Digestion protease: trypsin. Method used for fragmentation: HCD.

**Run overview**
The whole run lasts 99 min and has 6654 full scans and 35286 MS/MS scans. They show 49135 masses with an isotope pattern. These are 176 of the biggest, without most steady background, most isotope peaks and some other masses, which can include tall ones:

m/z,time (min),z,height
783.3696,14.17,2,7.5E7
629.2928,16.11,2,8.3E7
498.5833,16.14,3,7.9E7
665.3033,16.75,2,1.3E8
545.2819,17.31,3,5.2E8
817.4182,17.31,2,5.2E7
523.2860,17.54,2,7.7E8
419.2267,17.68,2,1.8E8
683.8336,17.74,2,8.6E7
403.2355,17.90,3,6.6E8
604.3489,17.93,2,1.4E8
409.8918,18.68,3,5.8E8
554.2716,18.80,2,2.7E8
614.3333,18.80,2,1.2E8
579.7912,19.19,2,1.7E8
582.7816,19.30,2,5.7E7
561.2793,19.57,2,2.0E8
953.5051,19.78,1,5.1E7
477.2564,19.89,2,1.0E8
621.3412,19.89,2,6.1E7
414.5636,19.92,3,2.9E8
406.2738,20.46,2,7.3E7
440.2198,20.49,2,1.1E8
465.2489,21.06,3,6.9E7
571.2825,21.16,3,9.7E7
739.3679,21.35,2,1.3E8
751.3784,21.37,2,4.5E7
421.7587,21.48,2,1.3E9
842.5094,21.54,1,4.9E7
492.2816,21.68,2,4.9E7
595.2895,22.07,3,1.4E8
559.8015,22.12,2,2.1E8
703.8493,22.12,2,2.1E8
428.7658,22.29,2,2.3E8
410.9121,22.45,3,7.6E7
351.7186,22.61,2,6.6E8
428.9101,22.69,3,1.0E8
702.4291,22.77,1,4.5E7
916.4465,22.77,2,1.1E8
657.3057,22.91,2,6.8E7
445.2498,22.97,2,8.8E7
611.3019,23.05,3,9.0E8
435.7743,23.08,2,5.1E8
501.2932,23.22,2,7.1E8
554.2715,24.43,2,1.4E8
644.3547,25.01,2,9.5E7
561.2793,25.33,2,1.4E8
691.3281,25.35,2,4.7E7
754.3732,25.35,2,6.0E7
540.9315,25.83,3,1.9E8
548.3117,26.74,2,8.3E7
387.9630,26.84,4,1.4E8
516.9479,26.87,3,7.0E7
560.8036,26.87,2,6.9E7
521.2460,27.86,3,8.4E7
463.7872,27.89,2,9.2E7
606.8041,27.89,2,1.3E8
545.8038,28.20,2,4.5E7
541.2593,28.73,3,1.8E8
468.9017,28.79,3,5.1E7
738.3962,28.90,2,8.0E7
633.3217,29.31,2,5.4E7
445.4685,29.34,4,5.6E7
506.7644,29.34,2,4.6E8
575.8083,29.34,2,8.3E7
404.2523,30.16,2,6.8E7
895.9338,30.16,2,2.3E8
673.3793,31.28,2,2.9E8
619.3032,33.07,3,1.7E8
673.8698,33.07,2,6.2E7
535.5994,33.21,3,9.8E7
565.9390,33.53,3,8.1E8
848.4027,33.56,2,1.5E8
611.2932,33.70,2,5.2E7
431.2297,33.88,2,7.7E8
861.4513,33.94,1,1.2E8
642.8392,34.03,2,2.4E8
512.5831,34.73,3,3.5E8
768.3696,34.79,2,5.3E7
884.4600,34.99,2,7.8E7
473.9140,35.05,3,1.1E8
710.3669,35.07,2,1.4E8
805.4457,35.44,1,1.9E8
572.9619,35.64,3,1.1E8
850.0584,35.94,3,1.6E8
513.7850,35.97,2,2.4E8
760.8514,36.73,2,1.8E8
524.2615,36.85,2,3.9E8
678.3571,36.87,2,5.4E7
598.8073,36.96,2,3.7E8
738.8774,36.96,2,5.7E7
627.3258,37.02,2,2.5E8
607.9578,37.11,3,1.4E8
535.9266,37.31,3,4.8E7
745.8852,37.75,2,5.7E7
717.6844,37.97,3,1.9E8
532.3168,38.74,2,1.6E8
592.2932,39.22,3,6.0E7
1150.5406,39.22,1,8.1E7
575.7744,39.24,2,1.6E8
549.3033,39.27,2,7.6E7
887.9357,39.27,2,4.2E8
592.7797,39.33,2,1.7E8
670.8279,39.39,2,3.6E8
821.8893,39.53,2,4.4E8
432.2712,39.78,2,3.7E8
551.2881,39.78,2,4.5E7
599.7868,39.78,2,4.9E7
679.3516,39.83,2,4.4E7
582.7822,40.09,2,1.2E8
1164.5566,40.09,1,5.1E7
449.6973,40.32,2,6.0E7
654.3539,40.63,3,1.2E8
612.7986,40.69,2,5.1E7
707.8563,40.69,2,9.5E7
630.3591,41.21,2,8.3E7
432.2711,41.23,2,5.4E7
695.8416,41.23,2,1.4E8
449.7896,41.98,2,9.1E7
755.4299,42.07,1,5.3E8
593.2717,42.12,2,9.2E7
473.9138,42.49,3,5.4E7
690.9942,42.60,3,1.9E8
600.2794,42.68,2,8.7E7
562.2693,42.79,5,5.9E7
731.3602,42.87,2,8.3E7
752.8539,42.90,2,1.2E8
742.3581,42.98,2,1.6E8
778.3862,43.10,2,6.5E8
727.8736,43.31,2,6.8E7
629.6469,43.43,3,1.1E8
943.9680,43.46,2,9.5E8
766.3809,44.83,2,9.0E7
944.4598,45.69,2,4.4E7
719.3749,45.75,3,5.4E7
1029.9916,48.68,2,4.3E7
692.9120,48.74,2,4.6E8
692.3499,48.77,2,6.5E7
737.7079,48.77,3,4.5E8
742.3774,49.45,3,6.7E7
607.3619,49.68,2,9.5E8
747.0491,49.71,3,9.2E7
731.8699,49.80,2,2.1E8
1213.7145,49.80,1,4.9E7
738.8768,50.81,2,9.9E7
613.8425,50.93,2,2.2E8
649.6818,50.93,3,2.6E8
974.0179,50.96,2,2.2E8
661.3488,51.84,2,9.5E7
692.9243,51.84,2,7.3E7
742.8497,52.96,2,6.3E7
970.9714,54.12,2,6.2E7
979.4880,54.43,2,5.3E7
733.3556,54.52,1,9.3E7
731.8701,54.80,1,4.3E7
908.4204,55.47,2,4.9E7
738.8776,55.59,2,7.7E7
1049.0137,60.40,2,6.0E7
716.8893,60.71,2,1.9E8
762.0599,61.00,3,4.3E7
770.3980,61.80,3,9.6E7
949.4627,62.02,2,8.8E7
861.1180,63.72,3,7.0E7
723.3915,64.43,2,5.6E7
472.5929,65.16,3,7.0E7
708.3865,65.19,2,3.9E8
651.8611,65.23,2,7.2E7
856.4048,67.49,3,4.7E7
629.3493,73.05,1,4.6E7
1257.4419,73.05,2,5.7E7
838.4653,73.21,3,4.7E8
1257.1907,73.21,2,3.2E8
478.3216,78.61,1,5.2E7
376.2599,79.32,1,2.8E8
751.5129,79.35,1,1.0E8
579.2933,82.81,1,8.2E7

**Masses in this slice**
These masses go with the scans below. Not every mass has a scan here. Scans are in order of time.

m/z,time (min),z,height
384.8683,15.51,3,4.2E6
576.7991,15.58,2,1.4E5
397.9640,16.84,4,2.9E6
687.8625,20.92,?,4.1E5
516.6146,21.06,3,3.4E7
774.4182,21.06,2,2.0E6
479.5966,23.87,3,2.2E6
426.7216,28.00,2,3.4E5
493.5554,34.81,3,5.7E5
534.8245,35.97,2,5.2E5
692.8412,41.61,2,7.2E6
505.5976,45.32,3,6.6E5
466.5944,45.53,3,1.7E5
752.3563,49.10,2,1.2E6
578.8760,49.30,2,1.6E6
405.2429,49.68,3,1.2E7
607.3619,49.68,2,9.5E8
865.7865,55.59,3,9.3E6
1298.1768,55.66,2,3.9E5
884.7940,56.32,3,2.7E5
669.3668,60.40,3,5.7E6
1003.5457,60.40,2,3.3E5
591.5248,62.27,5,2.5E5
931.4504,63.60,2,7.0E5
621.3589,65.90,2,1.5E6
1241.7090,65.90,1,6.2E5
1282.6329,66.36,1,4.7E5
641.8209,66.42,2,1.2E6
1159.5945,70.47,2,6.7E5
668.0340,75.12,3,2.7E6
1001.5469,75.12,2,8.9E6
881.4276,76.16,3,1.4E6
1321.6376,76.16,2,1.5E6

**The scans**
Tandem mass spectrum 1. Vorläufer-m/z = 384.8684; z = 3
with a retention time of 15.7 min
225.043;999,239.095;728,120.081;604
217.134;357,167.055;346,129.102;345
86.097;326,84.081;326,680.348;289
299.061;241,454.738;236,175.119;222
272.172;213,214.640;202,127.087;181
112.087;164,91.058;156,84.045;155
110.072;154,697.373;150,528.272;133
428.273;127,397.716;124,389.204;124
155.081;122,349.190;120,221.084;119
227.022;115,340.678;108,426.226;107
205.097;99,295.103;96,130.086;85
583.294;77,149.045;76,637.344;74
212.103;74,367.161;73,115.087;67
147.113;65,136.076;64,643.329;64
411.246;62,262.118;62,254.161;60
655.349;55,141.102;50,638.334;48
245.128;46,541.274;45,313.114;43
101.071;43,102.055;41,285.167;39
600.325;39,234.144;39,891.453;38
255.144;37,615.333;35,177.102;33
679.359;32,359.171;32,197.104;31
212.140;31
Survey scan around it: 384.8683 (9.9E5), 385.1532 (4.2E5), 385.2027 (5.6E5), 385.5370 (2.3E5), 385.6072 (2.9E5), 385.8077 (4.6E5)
Fragment assignments: 175.119 -> y1, 272.172 -> y2, 428.273 -> y3, 214.640 -> y3++, 600.325 -> y5, 697.373 -> y6, 349.190 -> y6++, 397.716 -> y7++, 426.226 -> y8++, 454.738 -> y9++, 528.272 -> y10++, 245.128 -> b2, 359.171 -> b4, 254.161 -> y2-H2O, 255.144 -> y2-NH3, 411.246 -> y3-NH3, 583.294 -> y5-NH3, 679.359 -> y6-H2O, 680.348 -> y6-NH3, 340.678 -> y6-NH3++, 389.204 -> y7-NH3++, 217.134 -> a2, 212.103 -> int. GGP, 262.118 -> int. FGG, 367.161 -> int. PPGD, 112.087 -> imm(R-NH3), 120.081 -> imm(F)
Assignment: PFGGPPGDRPR, probability 0.99

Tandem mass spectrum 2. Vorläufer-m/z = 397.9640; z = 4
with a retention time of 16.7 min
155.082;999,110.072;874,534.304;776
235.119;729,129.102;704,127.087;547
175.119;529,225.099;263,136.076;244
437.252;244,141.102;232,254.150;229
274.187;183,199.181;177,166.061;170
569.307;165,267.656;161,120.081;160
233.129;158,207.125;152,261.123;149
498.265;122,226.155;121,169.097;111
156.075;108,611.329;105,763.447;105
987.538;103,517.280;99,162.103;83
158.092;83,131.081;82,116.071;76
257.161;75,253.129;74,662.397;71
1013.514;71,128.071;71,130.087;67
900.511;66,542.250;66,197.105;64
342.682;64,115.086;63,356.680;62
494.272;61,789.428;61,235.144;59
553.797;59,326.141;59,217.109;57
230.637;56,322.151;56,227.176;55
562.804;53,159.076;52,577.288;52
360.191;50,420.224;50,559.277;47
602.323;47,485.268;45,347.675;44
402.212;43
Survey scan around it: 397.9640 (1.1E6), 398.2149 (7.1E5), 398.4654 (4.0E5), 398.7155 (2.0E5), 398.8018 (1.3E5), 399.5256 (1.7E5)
Fragment assignments: nothing assigned
Assignment: no reliable match

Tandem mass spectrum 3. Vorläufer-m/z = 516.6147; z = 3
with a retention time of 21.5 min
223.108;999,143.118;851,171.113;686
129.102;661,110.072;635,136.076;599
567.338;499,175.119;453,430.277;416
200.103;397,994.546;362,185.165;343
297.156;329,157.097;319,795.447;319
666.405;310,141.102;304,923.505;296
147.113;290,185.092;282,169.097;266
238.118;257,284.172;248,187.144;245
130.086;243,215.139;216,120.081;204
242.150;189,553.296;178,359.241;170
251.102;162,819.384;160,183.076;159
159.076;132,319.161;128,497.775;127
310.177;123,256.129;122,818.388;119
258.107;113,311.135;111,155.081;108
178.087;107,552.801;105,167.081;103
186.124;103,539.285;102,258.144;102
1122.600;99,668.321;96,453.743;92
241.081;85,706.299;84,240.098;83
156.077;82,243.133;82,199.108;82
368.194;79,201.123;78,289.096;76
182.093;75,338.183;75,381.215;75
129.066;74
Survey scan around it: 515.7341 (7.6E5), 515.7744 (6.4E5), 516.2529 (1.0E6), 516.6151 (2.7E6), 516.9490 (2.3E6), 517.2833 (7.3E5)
Fragment assignments: 175.119 -> y1, 359.241 -> y3, 430.277 -> y4, 567.338 -> y5, 284.172 -> y5++, 666.405 -> y6, 795.447 -> y7, 923.505 -> y8, 994.546 -> y9, 497.775 -> y9++, 1122.600 -> y10, 171.113 -> b2, 258.144 -> b3, 453.743 -> y8-NH3++, 552.801 -> y10-H2O++, 553.296 -> y10-NH3++, 143.118 -> a2, 238.118 -> int. ASP-H2O, 256.129 -> int. ASP, 297.156 -> int. PAQ, 368.194 -> int. PAQA, 110.072 -> imm(H)
Assignment: VASPAQAQEVHAALR, probability 0.99

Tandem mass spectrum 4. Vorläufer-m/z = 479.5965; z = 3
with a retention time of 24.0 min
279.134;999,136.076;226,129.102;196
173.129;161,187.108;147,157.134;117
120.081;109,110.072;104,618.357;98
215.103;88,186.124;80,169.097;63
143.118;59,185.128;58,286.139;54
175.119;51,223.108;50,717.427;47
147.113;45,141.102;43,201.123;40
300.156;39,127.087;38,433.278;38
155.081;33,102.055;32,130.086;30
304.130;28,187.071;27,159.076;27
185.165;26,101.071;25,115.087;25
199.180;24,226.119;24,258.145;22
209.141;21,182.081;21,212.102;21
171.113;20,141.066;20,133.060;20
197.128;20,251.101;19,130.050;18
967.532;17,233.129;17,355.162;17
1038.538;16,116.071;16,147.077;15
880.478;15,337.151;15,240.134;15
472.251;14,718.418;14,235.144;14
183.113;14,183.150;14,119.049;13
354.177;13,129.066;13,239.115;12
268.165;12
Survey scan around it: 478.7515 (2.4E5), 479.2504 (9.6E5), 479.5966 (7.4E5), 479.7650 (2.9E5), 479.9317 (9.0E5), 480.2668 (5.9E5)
Fragment assignments: 147.113 -> y1, 433.278 -> y3, 618.357 -> y5, 717.427 -> y6, 967.532 -> y8, 185.128 -> b2, 300.156 -> b3, 129.102 -> y1-H2O, 130.086 -> y1-NH3, 116.071 -> y2-NH3++, 157.134 -> a2, 240.134 -> int. VAS-H2O, 258.145 -> int. VAS, 286.139 -> int. ADV, 472.251 -> int. GQK[Carbamidomethyl]T, 101.071 -> imm(Q), 136.076 -> imm(Y)
Assignment: LADVASYVGQK[Carbamidomethyl]TK, probability 0.75

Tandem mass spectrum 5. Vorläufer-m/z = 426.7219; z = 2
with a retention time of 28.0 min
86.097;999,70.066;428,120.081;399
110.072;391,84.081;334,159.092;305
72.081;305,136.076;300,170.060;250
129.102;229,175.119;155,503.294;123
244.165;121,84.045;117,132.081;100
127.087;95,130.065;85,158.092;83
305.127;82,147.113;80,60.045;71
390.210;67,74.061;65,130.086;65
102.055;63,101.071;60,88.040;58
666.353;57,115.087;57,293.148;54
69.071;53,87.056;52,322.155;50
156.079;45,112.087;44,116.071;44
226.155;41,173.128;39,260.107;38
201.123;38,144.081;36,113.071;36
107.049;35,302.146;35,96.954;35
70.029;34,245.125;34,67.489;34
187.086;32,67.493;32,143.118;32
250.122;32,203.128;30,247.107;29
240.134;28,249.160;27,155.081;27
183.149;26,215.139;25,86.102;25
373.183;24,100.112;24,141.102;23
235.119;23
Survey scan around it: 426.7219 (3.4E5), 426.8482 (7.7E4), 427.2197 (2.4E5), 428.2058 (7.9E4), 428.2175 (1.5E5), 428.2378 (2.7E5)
Fragment assignments: 175.119 -> y1, 390.210 -> y4, 503.294 -> y5, 666.353 -> y6, 158.092 -> y1-NH3, 245.125 -> y2-NH3, 302.146 -> y3-NH3, 373.183 -> y4-NH3, 322.155 -> a2, 60.045 -> imm(S), 86.097 -> imm(L/I), 112.087 -> imm(R-NH3), 136.076 -> imm(Y), 159.092 -> imm(W)
Assignment: WYLAGSR, probability 0.50; alternatively WYITGGR, probability 0.30
Different peptides fit this precursor.

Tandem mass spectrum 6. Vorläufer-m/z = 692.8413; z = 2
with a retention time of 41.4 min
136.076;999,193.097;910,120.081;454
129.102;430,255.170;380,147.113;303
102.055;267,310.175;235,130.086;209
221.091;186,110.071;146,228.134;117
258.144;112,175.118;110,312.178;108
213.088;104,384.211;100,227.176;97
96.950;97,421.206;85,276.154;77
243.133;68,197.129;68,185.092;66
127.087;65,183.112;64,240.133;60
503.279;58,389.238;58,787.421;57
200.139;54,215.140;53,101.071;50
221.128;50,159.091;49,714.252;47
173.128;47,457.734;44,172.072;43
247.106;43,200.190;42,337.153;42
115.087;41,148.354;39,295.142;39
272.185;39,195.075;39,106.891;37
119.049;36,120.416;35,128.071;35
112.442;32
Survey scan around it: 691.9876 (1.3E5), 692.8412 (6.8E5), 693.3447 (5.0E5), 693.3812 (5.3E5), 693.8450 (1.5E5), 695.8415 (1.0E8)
Fragment assignments: 147.113 -> y1, 276.154 -> y2, 389.238 -> y3, 503.279 -> y4, 787.421 -> y7, 221.091 -> b2, 129.102 -> y1-H2O, 130.086 -> y1-NH3, 258.144 -> y2-H2O, 193.097 -> a2, 172.072 -> int. GN, 200.139 -> int. NI-CO, 215.140 -> int. IE-CO, 228.134 -> int. NI, 243.133 -> int. IE, 102.055 -> imm(E), 120.081 -> imm(F), 136.076 -> imm(Y)
Assignment: GYETFGNINIEK, probability 0.50; alternatively GYETFGNLNIEK, probability 0.50
Leucine and isoleucine cannot be told apart here.

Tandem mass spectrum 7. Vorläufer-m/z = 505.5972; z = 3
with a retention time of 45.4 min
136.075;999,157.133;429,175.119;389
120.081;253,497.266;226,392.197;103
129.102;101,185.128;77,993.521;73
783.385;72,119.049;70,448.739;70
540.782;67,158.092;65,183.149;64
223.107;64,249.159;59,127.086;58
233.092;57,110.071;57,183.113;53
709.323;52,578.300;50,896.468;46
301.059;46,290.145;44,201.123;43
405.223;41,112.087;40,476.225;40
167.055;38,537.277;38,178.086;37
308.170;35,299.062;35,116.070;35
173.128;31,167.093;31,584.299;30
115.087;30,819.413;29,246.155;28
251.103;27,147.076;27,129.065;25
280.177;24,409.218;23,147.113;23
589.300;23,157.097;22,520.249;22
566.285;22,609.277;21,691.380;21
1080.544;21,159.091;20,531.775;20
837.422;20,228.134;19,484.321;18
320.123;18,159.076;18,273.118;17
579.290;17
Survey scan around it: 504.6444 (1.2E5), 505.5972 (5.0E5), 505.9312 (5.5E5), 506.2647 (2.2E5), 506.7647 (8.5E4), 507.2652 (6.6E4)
Fragment assignments: 175.119 -> y1, 290.145 -> y2, 476.225 -> y3, 589.300 -> y4, 783.385 -> y5, 392.197 -> y5++, 896.468 -> y6, 448.739 -> y6++, 993.521 -> y7, 497.266 -> y7++, 1080.544 -> y8, 540.782 -> y8++, 584.299 -> y9++, 185.128 -> b2, 158.092 -> y1-NH3, 273.118 -> y2-NH3, 531.775 -> y8-H2O++, 157.133 -> a2, 223.107 -> int. YS-CO, 233.092 -> int. YS-H2O, 251.103 -> int. YS, 280.177 -> int. IH[Carbamidomethyl]-CO, 308.170 -> int. IH[Carbamidomethyl], 405.223 -> int. PIH[Carbamidomethyl], 609.277 -> int. H[Carbamidomethyl]IWD, 819.413 -> int. PIH[Carbamidomethyl]IWD, 110.071 -> imm(H), 112.087 -> imm(R-NH3), 136.075 -> imm(Y), 159.091 -> imm(W)
Assignment: ALYSSPIH[Carbamidomethyl]IWDR, probability 0.90

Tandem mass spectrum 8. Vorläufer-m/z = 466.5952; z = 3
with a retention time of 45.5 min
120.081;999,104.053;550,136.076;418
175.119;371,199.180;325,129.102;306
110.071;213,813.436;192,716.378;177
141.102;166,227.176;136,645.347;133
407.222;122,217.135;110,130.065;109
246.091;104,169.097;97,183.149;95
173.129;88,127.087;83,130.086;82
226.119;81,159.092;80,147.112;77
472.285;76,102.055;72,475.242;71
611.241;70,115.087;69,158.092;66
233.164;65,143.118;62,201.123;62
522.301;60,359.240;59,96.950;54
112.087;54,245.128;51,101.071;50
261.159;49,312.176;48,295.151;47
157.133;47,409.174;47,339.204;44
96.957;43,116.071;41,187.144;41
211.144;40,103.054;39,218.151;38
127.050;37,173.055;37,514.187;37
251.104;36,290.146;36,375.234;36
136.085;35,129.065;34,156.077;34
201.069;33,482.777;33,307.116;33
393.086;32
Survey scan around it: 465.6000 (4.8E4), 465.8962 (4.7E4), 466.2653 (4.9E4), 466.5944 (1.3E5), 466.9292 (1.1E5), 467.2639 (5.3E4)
Fragment assignments: 175.119 -> y1, 312.176 -> y2, 475.242 -> y3, 645.347 -> y5, 716.378 -> y6, 813.436 -> y7, 407.222 -> y7++, 129.065 -> b2, 158.092 -> y1-NH3, 295.151 -> y2-NH3, 101.071 -> a2, 226.119 -> int. PAG, 339.204 -> int. LPAG, 104.053 -> imm(M), 110.071 -> imm(H), 112.087 -> imm(R-NH3), 136.076 -> imm(Y)
Assignment: GAMIVLPAGIYHR, probability 0.70; alternatively GGMIILPAGIYHR, probability 0.15
Different peptides fit this precursor.

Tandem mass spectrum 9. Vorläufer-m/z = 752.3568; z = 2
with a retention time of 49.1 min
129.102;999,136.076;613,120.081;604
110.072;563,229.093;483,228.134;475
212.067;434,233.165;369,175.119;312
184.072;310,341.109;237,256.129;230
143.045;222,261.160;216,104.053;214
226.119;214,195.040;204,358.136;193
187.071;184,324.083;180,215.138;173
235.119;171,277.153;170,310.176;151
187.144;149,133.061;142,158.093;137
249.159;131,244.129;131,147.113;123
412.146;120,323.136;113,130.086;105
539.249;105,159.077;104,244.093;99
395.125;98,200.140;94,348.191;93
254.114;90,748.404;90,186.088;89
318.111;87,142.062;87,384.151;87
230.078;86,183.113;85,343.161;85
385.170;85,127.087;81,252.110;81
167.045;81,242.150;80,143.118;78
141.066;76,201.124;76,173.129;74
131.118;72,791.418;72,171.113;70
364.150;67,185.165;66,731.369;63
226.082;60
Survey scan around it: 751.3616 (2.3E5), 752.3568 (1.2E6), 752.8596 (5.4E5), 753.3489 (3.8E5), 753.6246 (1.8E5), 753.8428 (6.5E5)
Fragment assignments: 310.176 -> y2, 539.249 -> y4, 229.093 -> b2, 358.136 -> b3, 212.067 -> b2-NH3, 341.109 -> b3-NH3, 412.146 -> b4-NH3, 343.161 -> int. IND, 348.191 -> int. AYL, 364.150 -> int. EAY, 120.081 -> imm(F), 136.076 -> imm(Y)
Assignment: NNEAYLFINDKY, probability 0.35

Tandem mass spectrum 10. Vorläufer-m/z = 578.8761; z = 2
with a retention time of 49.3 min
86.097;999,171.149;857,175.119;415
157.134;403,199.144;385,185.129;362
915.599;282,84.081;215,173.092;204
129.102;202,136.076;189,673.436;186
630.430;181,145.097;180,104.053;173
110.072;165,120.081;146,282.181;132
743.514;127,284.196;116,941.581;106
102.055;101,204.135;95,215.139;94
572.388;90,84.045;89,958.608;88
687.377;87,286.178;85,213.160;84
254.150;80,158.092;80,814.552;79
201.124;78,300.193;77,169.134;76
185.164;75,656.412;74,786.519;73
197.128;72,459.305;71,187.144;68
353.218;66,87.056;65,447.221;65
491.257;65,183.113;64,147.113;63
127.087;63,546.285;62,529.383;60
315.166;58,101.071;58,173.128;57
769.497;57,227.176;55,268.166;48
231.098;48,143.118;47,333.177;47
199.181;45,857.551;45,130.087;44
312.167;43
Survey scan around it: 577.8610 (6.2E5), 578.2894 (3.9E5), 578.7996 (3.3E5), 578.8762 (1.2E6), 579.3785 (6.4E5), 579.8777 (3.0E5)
Fragment assignments: 175.119 -> y1, 459.305 -> y3, 572.388 -> y4, 673.436 -> y5, 786.519 -> y6, 857.551 -> y7, 958.608 -> y8, 199.144 -> b2, 300.193 -> b3, 158.092 -> y1-NH3, 656.412 -> y5-NH3, 769.497 -> y6-NH3, 941.581 -> y8-NH3, 282.181 -> b3-H2O, 353.218 -> b4-H2O, 171.149 -> a2, 145.097 -> int. TA-CO, 157.134 -> int. AL-CO, 173.092 -> int. TA, 173.128 -> int. VT-CO, 183.113 -> int. VT-H2O, 185.129 -> int. AL, 187.144 -> int. LT-CO, 197.128 -> int. LT-H2O, 199.181 -> int. LL-CO, 201.124 -> int. VT, 215.139 -> int. LT, 227.176 -> int. LL, 268.166 -> int. TAL-H2O, 286.178 -> int. TAL, 86.097 -> imm(L/I)
Assignment: VVTALTLLK[Carbamyl]R, probability 0.90

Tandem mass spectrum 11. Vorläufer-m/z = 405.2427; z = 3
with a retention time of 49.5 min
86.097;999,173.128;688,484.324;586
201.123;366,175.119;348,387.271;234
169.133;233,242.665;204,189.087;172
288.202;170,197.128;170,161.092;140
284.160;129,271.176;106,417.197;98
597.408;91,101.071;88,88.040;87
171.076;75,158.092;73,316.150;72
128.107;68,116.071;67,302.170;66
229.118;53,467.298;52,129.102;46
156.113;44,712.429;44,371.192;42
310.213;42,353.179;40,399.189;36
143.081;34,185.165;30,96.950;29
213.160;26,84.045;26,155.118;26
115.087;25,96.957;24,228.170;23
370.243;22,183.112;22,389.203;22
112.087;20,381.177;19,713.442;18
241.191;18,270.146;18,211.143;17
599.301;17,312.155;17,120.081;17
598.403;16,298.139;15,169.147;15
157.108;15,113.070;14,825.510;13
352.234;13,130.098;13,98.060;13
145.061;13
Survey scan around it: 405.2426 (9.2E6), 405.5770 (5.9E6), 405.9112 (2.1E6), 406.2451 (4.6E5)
Fragment assignments: 175.119 -> y1, 288.202 -> y2, 387.271 -> y3, 484.324 -> y4, 242.665 -> y4++, 597.408 -> y5, 712.429 -> y6, 825.510 -> y7, 201.123 -> b2, 302.170 -> b3, 389.203 -> b4, 157.108 -> y1-H2O, 158.092 -> y1-NH3, 271.176 -> y2-NH3, 370.243 -> y3-NH3, 467.298 -> y4-NH3, 183.112 -> b2-H2O, 284.160 -> b3-H2O, 371.192 -> b4-H2O, 599.301 -> b6-H2O, 173.128 -> a2, 161.092 -> int. TS-CO, 169.133 -> int. PV-CO, 171.076 -> int. TS-H2O, 185.165 -> int. VL-CO, 189.087 -> int. TS, 197.128 -> int. PV, 211.143 -> int. LP, 213.160 -> int. VL, 229.118 -> int. LD, 298.139 -> int. SLD-H2O, 310.213 -> int. LPV, 316.150 -> int. SLD, 417.197 -> int. TSLD, 86.097 -> imm(L/I), 88.040 -> imm(D), 112.087 -> imm(R-NH3)
Assignment: TVTSLDLPVLR, probability 0.99

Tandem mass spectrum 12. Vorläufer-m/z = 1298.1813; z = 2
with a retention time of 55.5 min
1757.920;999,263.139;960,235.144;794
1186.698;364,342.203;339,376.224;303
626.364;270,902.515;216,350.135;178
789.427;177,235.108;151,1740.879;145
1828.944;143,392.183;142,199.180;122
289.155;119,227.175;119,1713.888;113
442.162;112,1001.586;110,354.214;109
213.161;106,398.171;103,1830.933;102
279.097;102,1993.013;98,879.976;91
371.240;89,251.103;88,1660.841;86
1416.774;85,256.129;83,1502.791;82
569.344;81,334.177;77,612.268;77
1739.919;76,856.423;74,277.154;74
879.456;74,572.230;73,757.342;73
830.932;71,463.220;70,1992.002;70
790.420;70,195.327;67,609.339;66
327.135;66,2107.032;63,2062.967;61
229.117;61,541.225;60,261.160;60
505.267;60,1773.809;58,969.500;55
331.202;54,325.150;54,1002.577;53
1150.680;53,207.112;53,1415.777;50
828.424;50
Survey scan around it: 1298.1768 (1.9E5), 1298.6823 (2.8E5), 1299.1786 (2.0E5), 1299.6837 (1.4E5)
Fragment assignments: 371.240 -> y3, 569.344 -> y5, 626.364 -> y6, 789.427 -> y7, 902.515 -> y8, 1001.586 -> y9, 1186.698 -> y10, 1415.777 -> y12, 1502.791 -> y13, 1660.841 -> y15, 830.932 -> y15++, 1757.920 -> y16, 879.456 -> y16++, 1828.944 -> y17, 1992.002 -> y18, 2107.032 -> y19, 263.139 -> b2, 376.224 -> b3, 354.214 -> y3-NH3, 609.339 -> y6-NH3, 1739.919 -> y16-H2O, 1740.879 -> y16-NH3, 235.144 -> a2, 199.180 -> int. LL-CO, 207.112 -> int. YA-CO, 213.161 -> int. VL, 227.175 -> int. LL, 229.117 -> int. LD, 235.108 -> int. YA, 251.103 -> int. DY-CO, 256.129 -> int. PGT, 277.154 -> int. LY, 279.097 -> int. DY, 334.177 -> int. LYG, 342.203 -> int. LLD, 350.135 -> int. DYA, 392.183 -> int. LDY, 463.220 -> int. LDYA, 505.267 -> int. LLDY, 572.230 -> int. PGTSND, 1416.774 -> y12 iso1, 1993.013 -> y18 iso1
Assignment: YVLLDYAPGTSNDK[Carbamidomethyl]VLYGPTPVR, probability 0.90

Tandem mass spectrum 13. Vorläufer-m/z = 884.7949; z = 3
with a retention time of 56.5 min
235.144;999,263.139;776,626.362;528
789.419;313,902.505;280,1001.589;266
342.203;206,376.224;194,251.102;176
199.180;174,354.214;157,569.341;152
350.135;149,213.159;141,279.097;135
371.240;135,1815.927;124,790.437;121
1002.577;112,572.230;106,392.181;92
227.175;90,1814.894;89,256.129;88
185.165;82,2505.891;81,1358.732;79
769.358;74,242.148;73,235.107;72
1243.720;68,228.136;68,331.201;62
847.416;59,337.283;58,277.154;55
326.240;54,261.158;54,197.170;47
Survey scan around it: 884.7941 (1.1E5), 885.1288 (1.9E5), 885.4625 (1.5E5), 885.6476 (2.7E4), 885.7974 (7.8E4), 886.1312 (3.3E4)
Relative to scan 12, this peptide measures about 57.01 Da heavier. Shared peaks include that scan's b2, b3, y3, y5, y6, y7 and y8.
Fragment assignments: 371.240 -> y3, 569.341 -> y5, 626.362 -> y6, 789.419 -> y7, 902.505 -> y8, 1358.732 -> y11, 263.139 -> b2, 376.224 -> b3, 354.214 -> y3-NH3, 228.136 -> y4-NH3++, 235.144 -> a2, 185.165 -> int. VL-CO, 199.180 -> int. LL-CO, 213.159 -> int. VL, 227.175 -> int. LL, 235.107 -> int. YA, 251.102 -> int. DY-CO, 256.129 -> int. PGT, 277.154 -> int. LY, 279.097 -> int. DY, 342.203 -> int. K[Glutaryl]V, 350.135 -> int. DYA, 392.181 -> int. LDY, 572.230 -> int. PGTSND
Assignment: YVLLDYAPGTSNDK[Glutaryl]VLYGPTPVR, probability 0.90

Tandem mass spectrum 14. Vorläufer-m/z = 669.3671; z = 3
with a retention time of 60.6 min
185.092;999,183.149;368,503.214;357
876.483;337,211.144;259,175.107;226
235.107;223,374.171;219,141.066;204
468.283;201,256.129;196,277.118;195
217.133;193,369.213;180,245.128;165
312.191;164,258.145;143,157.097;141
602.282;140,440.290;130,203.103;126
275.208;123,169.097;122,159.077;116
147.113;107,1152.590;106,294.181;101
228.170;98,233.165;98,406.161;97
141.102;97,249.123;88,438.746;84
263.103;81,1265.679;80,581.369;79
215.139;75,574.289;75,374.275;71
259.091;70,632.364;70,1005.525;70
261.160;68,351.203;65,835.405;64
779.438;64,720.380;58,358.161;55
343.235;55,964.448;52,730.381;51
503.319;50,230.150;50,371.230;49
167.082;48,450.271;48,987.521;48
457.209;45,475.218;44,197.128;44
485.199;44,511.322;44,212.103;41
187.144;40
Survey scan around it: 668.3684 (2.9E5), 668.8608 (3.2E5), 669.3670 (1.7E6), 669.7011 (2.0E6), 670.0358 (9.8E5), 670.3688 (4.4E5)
Fragment assignments: 147.113 -> y1, 275.208 -> y2, 374.275 -> y3, 503.319 -> y4, 632.364 -> y5, 779.438 -> y6, 876.483 -> y7, 438.746 -> y7++, 1005.525 -> y8, 1152.590 -> y9, 1265.679 -> y10, 203.103 -> b2, 987.521 -> y8-H2O, 185.092 -> b2-H2O, 256.129 -> b3-H2O, 175.107 -> a2, 258.145 -> int. TGV, 294.181 -> int. PLT-H2O, 312.191 -> int. PLT, 358.161 -> int. EEV, 369.213 -> int. PLTG, 371.230 -> int. LTGV, 374.171 -> int. FEP, 406.161 -> int. FEE, 468.283 -> int. PLTGV, 503.214 -> int. EPFE, 581.369 -> int. PLTGVI, 602.282 -> int. PFEEV, 730.381 -> int. PFEEVK
Assignment: TTAPLTGVIFEPFEEVKK, probability 0.99

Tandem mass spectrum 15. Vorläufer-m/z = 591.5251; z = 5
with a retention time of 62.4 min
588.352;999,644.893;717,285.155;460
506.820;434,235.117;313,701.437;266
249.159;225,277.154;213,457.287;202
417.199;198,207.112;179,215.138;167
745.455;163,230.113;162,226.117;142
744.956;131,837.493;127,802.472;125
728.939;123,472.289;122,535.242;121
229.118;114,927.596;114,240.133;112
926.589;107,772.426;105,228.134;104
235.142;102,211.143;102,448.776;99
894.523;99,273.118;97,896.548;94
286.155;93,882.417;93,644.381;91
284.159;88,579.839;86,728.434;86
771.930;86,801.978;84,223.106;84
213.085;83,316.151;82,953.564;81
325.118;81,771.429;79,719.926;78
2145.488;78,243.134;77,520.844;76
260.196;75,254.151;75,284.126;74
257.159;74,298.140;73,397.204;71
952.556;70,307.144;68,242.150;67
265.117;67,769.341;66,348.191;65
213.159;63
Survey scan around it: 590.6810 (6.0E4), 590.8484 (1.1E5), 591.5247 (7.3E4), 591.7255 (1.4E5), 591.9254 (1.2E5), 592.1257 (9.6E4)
Fragment assignments: 644.381 -> y6, 457.287 -> y8++, 506.820 -> y9++, 588.352 -> y10++, 644.893 -> y11++, 701.437 -> y12++, 744.956 -> y13++, 801.978 -> y14++, 837.493 -> y15++, 894.523 -> y16++, 285.155 -> b3, 896.548 -> y8-NH3, 448.776 -> y8-NH3++, 579.839 -> y10-NH3++, 257.159 -> a3, 213.159 -> int. VI, 228.134 -> int. NI, 235.117 -> int. PH, 249.159 -> int. IY-CO, 273.118 -> int. ANS, 277.154 -> int. IY, 348.191 -> int. IYA, 535.242 -> int. PHWN, 745.455 -> y13++ iso1, 802.472 -> y14++ iso1
Assignment: NGIYAPHWNINANSLLYVIRGQGKVR, probability 0.90

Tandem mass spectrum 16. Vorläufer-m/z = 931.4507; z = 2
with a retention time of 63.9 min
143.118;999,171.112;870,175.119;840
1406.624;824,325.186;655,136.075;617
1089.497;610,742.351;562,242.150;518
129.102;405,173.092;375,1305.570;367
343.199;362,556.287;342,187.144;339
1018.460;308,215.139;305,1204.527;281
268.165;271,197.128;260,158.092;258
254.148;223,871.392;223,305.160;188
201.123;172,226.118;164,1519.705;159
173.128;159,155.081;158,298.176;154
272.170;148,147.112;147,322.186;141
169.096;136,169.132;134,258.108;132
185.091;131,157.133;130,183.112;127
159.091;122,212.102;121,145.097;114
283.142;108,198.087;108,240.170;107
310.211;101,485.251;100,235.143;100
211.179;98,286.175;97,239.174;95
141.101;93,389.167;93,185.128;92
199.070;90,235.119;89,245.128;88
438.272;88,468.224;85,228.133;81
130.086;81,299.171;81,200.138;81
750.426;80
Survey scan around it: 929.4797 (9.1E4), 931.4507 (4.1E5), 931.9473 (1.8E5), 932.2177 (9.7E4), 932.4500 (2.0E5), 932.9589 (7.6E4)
Fragment assignments: 175.119 -> y1, 322.186 -> y2, 485.251 -> y3, 556.287 -> y4, 742.351 -> y6, 871.392 -> y7, 1018.460 -> y8, 1089.497 -> y9, 1204.527 -> y10, 1305.570 -> y11, 1406.624 -> y12, 1519.705 -> y13, 171.112 -> b2, 242.150 -> b3, 343.199 -> b4, 158.092 -> y1-NH3, 305.160 -> y2-NH3, 468.224 -> y3-NH3, 325.186 -> b4-H2O, 438.272 -> b5-H2O, 143.118 -> a2, 145.097 -> int. AT-CO, 155.081 -> int. AT-H2O, 157.133 -> int. IA-CO, 173.092 -> int. AT, 185.128 -> int. IA, 187.144 -> int. TI-CO, 197.128 -> int. TI-H2O, 215.139 -> int. TI, 258.108 -> int. GEA, 268.165 -> int. IAT-H2O, 286.175 -> int. IAT, 389.167 -> int. TTDA, 136.075 -> imm(Y)
Assignment: GIATITTDAFEGEAYFR, probability 0.99

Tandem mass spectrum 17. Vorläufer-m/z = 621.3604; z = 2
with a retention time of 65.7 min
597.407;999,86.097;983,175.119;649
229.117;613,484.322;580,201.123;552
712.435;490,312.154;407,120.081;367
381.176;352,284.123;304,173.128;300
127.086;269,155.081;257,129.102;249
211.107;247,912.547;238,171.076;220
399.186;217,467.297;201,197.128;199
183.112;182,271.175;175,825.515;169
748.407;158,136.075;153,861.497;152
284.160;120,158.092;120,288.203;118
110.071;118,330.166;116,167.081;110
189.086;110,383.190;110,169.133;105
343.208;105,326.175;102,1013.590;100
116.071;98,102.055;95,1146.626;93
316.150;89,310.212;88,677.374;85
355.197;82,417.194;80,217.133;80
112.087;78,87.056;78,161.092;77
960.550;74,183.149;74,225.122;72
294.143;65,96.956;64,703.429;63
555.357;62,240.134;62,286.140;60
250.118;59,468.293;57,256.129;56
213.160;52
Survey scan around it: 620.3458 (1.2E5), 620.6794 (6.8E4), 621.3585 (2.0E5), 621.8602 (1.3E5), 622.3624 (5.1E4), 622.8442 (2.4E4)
Against scan 11, the neutral mass is about 28.00 Da heavier. The peaks in common include scan 11's y1, y2, y4, y5, y6 and y7. Moved by the same mass: that scan's b2 to 229.117, b3 to 330.166, b4 to 417.194.
Fragment assignments: 175.119 -> y1, 288.203 -> y2, 484.322 -> y4, 597.407 -> y5, 712.435 -> y6, 825.515 -> y7, 912.547 -> y8, 1013.590 -> y9, 229.117 -> b2, 330.166 -> b3, 417.194 -> b4, 158.092 -> y1-NH3, 271.175 -> y2-NH3, 467.297 -> y4-NH3, 211.107 -> b2-H2O, 312.154 -> b3-H2O, 399.186 -> b4-H2O, 102.055 -> a1, 201.123 -> a2, 161.092 -> int. TS-CO, 169.133 -> int. PV-CO, 171.076 -> int. TS-H2O, 189.086 -> int. TS, 197.128 -> int. PV, 213.160 -> int. VL, 310.212 -> int. LPV, 316.150 -> int. SLD, 86.097 -> imm(L/I), 112.087 -> imm(R-NH3)
Assignment: [Formyl]-TVTSLDLPVLR, probability 0.90

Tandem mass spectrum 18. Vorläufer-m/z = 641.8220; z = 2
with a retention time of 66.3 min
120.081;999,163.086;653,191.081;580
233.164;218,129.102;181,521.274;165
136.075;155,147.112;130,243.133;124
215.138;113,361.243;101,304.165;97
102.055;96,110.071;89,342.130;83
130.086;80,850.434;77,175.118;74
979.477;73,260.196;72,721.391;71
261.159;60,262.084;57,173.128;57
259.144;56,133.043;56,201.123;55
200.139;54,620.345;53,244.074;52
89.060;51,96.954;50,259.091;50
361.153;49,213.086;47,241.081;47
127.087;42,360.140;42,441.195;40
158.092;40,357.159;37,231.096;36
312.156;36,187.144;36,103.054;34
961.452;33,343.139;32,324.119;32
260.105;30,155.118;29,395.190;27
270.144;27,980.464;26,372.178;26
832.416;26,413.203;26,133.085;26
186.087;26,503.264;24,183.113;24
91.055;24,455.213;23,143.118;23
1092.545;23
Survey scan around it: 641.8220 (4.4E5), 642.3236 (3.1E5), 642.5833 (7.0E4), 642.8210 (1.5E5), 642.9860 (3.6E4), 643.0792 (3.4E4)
Fragment assignments: 147.112 -> y1, 260.196 -> y2, 361.243 -> y3, 521.274 -> y4, 620.345 -> y5, 721.391 -> y6, 850.434 -> y7, 979.477 -> y8, 191.081 -> b1, 304.165 -> b2, 129.102 -> y1-H2O, 130.086 -> y1-NH3, 503.264 -> y4-H2O, 832.416 -> y7-H2O, 163.086 -> a1, 173.128 -> int. TV-CO, 183.113 -> int. TV-H2O, 187.144 -> int. TL-CO, 201.123 -> int. TV, 213.086 -> int. ET-H2O, 215.138 -> int. TL, 231.096 -> int. ET, 241.081 -> int. EE-H2O, 243.133 -> int. LE, 244.074 -> int. C[Carbamidomethyl]T-H2O, 259.091 -> int. EE, 260.105 -> int. VC[Carbamidomethyl], 262.084 -> int. C[Carbamidomethyl]T, 342.130 -> int. EET-H2O, 360.140 -> int. EET, 361.153 -> int. TVC[Carbamidomethyl], 372.178 -> int. LEE, 102.055 -> imm(E), 120.081 -> imm(F), 133.043 -> imm(C(cam))
Assignment: [Carbamyl]-FLEETVC[Carbamidomethyl]TLK, probability 0.90

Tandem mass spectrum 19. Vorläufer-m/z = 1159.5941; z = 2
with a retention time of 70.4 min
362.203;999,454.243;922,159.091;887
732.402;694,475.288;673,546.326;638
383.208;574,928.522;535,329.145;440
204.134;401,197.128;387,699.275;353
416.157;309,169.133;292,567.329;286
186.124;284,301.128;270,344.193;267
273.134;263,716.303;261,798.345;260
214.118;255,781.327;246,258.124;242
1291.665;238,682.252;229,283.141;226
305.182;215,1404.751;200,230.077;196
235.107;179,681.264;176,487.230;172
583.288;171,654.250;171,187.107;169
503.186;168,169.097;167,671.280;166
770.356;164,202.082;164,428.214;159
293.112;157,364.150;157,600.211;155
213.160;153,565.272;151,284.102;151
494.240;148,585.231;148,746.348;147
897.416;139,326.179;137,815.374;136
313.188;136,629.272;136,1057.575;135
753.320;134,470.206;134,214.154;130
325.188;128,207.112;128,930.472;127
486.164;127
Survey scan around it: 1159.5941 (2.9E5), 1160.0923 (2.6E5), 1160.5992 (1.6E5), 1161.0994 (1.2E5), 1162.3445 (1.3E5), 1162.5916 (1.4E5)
Fragment assignments: 204.134 -> y2, 305.182 -> y3, 362.203 -> y4, 475.288 -> y5, 546.326 -> y6, 732.402 -> y7, 928.522 -> y9, 1057.575 -> y10, 1291.665 -> y12, 1404.751 -> y13, 187.107 -> b2, 487.230 -> b4, 716.303 -> b6, 815.374 -> b7, 186.124 -> y2-H2O, 344.193 -> y4-H2O, 169.097 -> b2-H2O, 283.141 -> b3-H2O, 470.206 -> b4-NH3, 585.231 -> b5-NH3, 699.275 -> b6-NH3, 798.345 -> b7-NH3, 897.416 -> b8-NH3, 169.133 -> int. PV-CO, 197.128 -> int. PV, 202.082 -> int. SN, 207.112 -> int. AY-CO, 213.160 -> int. VL, 214.118 -> int. NV, 230.077 -> int. DN, 235.107 -> int. AY, 258.124 -> int. WA, 273.134 -> int. NW-CO, 293.112 -> int. YE, 301.128 -> int. NW, 313.188 -> int. NVV, 329.145 -> int. DNV, 364.150 -> int. AYE, 383.208 -> int. PVW, 416.157 -> int. NWD, 428.214 -> int. DNVV, 454.243 -> int. PVWA, 503.186 -> int. SNWD, 567.329 -> int. PVWAI, 159.091 -> imm(W)
Assignment: VSNWDNVVLAYEPVWAIGTGK, probability 0.99

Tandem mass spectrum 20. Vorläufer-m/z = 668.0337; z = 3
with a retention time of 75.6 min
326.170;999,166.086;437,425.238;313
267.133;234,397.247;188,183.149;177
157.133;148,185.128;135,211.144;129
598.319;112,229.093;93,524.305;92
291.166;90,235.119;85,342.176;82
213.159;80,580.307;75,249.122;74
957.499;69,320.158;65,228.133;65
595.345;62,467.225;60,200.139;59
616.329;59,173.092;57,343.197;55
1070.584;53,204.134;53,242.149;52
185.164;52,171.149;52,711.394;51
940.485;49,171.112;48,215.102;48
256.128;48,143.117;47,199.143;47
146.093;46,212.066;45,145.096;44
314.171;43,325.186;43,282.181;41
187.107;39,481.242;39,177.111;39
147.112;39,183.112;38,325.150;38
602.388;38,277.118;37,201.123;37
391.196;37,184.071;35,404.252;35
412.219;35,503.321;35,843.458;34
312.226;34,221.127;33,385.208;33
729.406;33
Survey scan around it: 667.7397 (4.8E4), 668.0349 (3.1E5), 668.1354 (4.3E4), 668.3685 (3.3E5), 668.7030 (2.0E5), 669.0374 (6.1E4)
Fragment assignments: 166.086 -> y1, 267.133 -> y2, 185.128 -> b2, 242.149 -> b3, 343.197 -> b4, 616.329 -> b7, 729.406 -> b8, 843.458 -> b9, 957.499 -> b10, 1070.584 -> b11, 249.122 -> y2-H2O, 320.158 -> y3-H2O, 391.196 -> y4-H2O, 325.186 -> b4-H2O, 412.219 -> b5-H2O, 598.319 -> b7-H2O, 157.133 -> a2, 314.171 -> int. DVV, 326.170 -> int. PLD, 342.176 -> int. INN, 385.208 -> int. DVVA, 425.238 -> int. PLDV, 524.305 -> int. PLDVV, 595.345 -> int. PLDVVA
Assignment: LAGTSSVINNLPLDVVAATF, probability 0.99

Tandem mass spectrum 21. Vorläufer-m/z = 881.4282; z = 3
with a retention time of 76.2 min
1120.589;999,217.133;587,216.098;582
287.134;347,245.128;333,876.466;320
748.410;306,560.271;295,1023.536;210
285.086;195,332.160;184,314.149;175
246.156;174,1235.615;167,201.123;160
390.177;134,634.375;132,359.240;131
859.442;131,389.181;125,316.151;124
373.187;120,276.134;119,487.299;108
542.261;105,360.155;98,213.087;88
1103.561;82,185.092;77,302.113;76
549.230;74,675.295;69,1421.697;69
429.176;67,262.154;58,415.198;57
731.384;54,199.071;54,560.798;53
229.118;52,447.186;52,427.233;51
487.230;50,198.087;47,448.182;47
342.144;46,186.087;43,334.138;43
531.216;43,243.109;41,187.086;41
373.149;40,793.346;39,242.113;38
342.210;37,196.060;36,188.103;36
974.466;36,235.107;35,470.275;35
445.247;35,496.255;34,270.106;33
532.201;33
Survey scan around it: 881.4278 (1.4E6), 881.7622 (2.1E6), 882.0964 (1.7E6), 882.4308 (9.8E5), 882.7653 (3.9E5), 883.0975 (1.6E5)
Fragment assignments: 246.156 -> y2, 359.240 -> y3, 487.299 -> y4, 748.410 -> y6, 876.466 -> y7, 1023.536 -> y8, 1120.589 -> y9, 560.798 -> y9++, 1235.615 -> y10, 1421.697 -> y11, 216.098 -> b2, 287.134 -> b3, 549.230 -> b5, 793.346 -> b7, 342.210 -> y3-NH3, 470.275 -> y4-NH3, 731.384 -> y6-NH3, 859.442 -> y7-NH3, 1103.561 -> y9-NH3, 198.087 -> b2-H2O, 199.071 -> b2-NH3, 270.106 -> b3-NH3, 531.216 -> b5-H2O, 532.201 -> b5-NH3, 188.103 -> a2, 185.092 -> int. DP-CO, 186.087 -> int. NA, 201.123 -> int. SL, 213.087 -> int. DP, 217.133 -> int. PF-CO, 229.118 -> int. LD, 235.107 -> int. FS, 243.109 -> int. QN, 245.128 -> int. PF, 276.134 -> int. FQ, 302.113 -> int. WD, 314.149 -> int. PFS-H2O, 316.151 -> int. SLD, 332.160 -> int. PFS, 334.138 -> int. AFD, 360.155 -> int. FDP, 373.187 -> int. PFQ, 390.177 -> int. FQN, 415.198 -> int. DLW, 445.247 -> int. PFSL, 447.186 -> int. DPFS, 448.182 -> int. NAFD, 487.230 -> int. PFQN, 560.271 -> int. PFSLD
Assignment: TNAFDPFSLDLWDPFQNFQLAR, probability 0.99

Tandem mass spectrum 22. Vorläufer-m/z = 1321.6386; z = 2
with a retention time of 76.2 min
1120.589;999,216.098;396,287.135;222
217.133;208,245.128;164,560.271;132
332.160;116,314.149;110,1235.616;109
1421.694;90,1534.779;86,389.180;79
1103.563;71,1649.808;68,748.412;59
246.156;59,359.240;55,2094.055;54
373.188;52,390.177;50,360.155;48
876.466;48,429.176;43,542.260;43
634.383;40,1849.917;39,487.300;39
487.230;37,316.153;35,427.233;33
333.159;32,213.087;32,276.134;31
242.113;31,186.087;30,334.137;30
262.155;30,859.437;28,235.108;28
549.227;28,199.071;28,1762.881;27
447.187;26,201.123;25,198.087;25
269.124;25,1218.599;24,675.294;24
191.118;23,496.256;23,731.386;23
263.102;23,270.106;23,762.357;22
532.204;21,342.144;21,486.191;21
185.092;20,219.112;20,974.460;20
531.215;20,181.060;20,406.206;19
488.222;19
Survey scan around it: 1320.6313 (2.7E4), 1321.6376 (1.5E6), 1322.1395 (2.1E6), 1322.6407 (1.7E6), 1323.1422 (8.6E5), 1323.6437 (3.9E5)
Same neutral mass as scan 21, in a different charge state and at about the same time. The peaks in common include that scan's y2, y3, y4, y6, y7, y9, y10 and y11.
Fragment assignments: 246.156 -> y2, 359.240 -> y3, 487.300 -> y4, 748.412 -> y6, 876.466 -> y7, 1120.589 -> y9, 1235.616 -> y10, 1421.694 -> y11, 1534.779 -> y12, 1649.808 -> y13, 1762.881 -> y14, 1849.917 -> y15, 2094.055 -> y17, 216.098 -> b2, 287.135 -> b3, 549.227 -> b5, 731.386 -> y6-NH3, 859.437 -> y7-NH3, 1103.563 -> y9-NH3, 1218.599 -> y10-NH3, 198.087 -> b2-H2O, 199.071 -> b2-NH3, 269.124 -> b3-H2O, 270.106 -> b3-NH3, 531.215 -> b5-H2O, 532.204 -> b5-NH3, 185.092 -> int. DP-CO, 186.087 -> int. NA, 191.118 -> int. AF-CO, 201.123 -> int. SL, 213.087 -> int. DP, 217.133 -> int. PF-CO, 219.112 -> int. AF, 235.108 -> int. FS, 245.128 -> int. PF, 263.102 -> int. FD, 276.134 -> int. FQ, 314.149 -> int. PFS-H2O, 332.160 -> int. PFS, 334.137 -> int. AFD, 360.155 -> int. FDP, 373.188 -> int. PFQ, 390.177 -> int. FQN, 447.187 -> int. DPFS, 487.230 -> int. PFQN, 560.271 -> int. PFSLD, 762.357 -> int. PFQNFQ
Assignment: TNAFDPFSLDLWDPFQNFQLAR, probability 0.99

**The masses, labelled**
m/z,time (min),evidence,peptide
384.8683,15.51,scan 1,PFGGPPGDRPR
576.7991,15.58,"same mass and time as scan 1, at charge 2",PFGGPPGDRPR
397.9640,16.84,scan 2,unknown
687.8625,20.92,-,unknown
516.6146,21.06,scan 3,VASPAQAQEVHAALR
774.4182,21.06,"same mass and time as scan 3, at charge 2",VASPAQAQEVHAALR
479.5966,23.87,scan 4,LADVASYVGQK[Carbamidomethyl]TK (uncertain)
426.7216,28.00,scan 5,WYLAGSR (uncertain)
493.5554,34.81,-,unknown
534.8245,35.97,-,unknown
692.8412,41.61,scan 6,GYETFGNINIEK (I or L uncertain)
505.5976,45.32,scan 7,ALYSSPIH[Carbamidomethyl]IWDR
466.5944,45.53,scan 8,GAMIVLPAGIYHR (uncertain)
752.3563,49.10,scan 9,NNEAYLFINDKY (only a guess)
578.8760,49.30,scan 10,VVTALTLLK[Carbamyl]R
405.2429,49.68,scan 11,TVTSLDLPVLR
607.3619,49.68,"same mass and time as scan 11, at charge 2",TVTSLDLPVLR
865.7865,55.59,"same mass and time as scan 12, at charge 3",YVLLDYAPGTSNDK[Carbamidomethyl]VLYGPTPVR
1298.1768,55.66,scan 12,YVLLDYAPGTSNDK[Carbamidomethyl]VLYGPTPVR
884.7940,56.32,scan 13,YVLLDYAPGTSNDK[Glutaryl]VLYGPTPVR
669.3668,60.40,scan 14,TTAPLTGVIFEPFEEVKK
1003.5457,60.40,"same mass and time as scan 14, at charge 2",TTAPLTGVIFEPFEEVKK
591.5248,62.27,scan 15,NGIYAPHWNINANSLLYVIRGQGKVR
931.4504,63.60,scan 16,GIATITTDAFEGEAYFR
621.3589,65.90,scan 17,[Formyl]-TVTSLDLPVLR
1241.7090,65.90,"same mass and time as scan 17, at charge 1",[Formyl]-TVTSLDLPVLR
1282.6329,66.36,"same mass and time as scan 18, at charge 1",[Carbamyl]-FLEETVC[Carbamidomethyl]TLK
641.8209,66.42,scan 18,[Carbamyl]-FLEETVC[Carbamidomethyl]TLK
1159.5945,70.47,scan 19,VSNWDNVVLAYEPVWAIGTGK
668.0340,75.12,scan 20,LAGTSSVINNLPLDVVAATF
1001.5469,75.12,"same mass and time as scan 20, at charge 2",LAGTSSVINNLPLDVVAATF
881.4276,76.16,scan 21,TNAFDPFSLDLWDPFQNFQLAR
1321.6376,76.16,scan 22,TNAFDPFSLDLWDPFQNFQLAR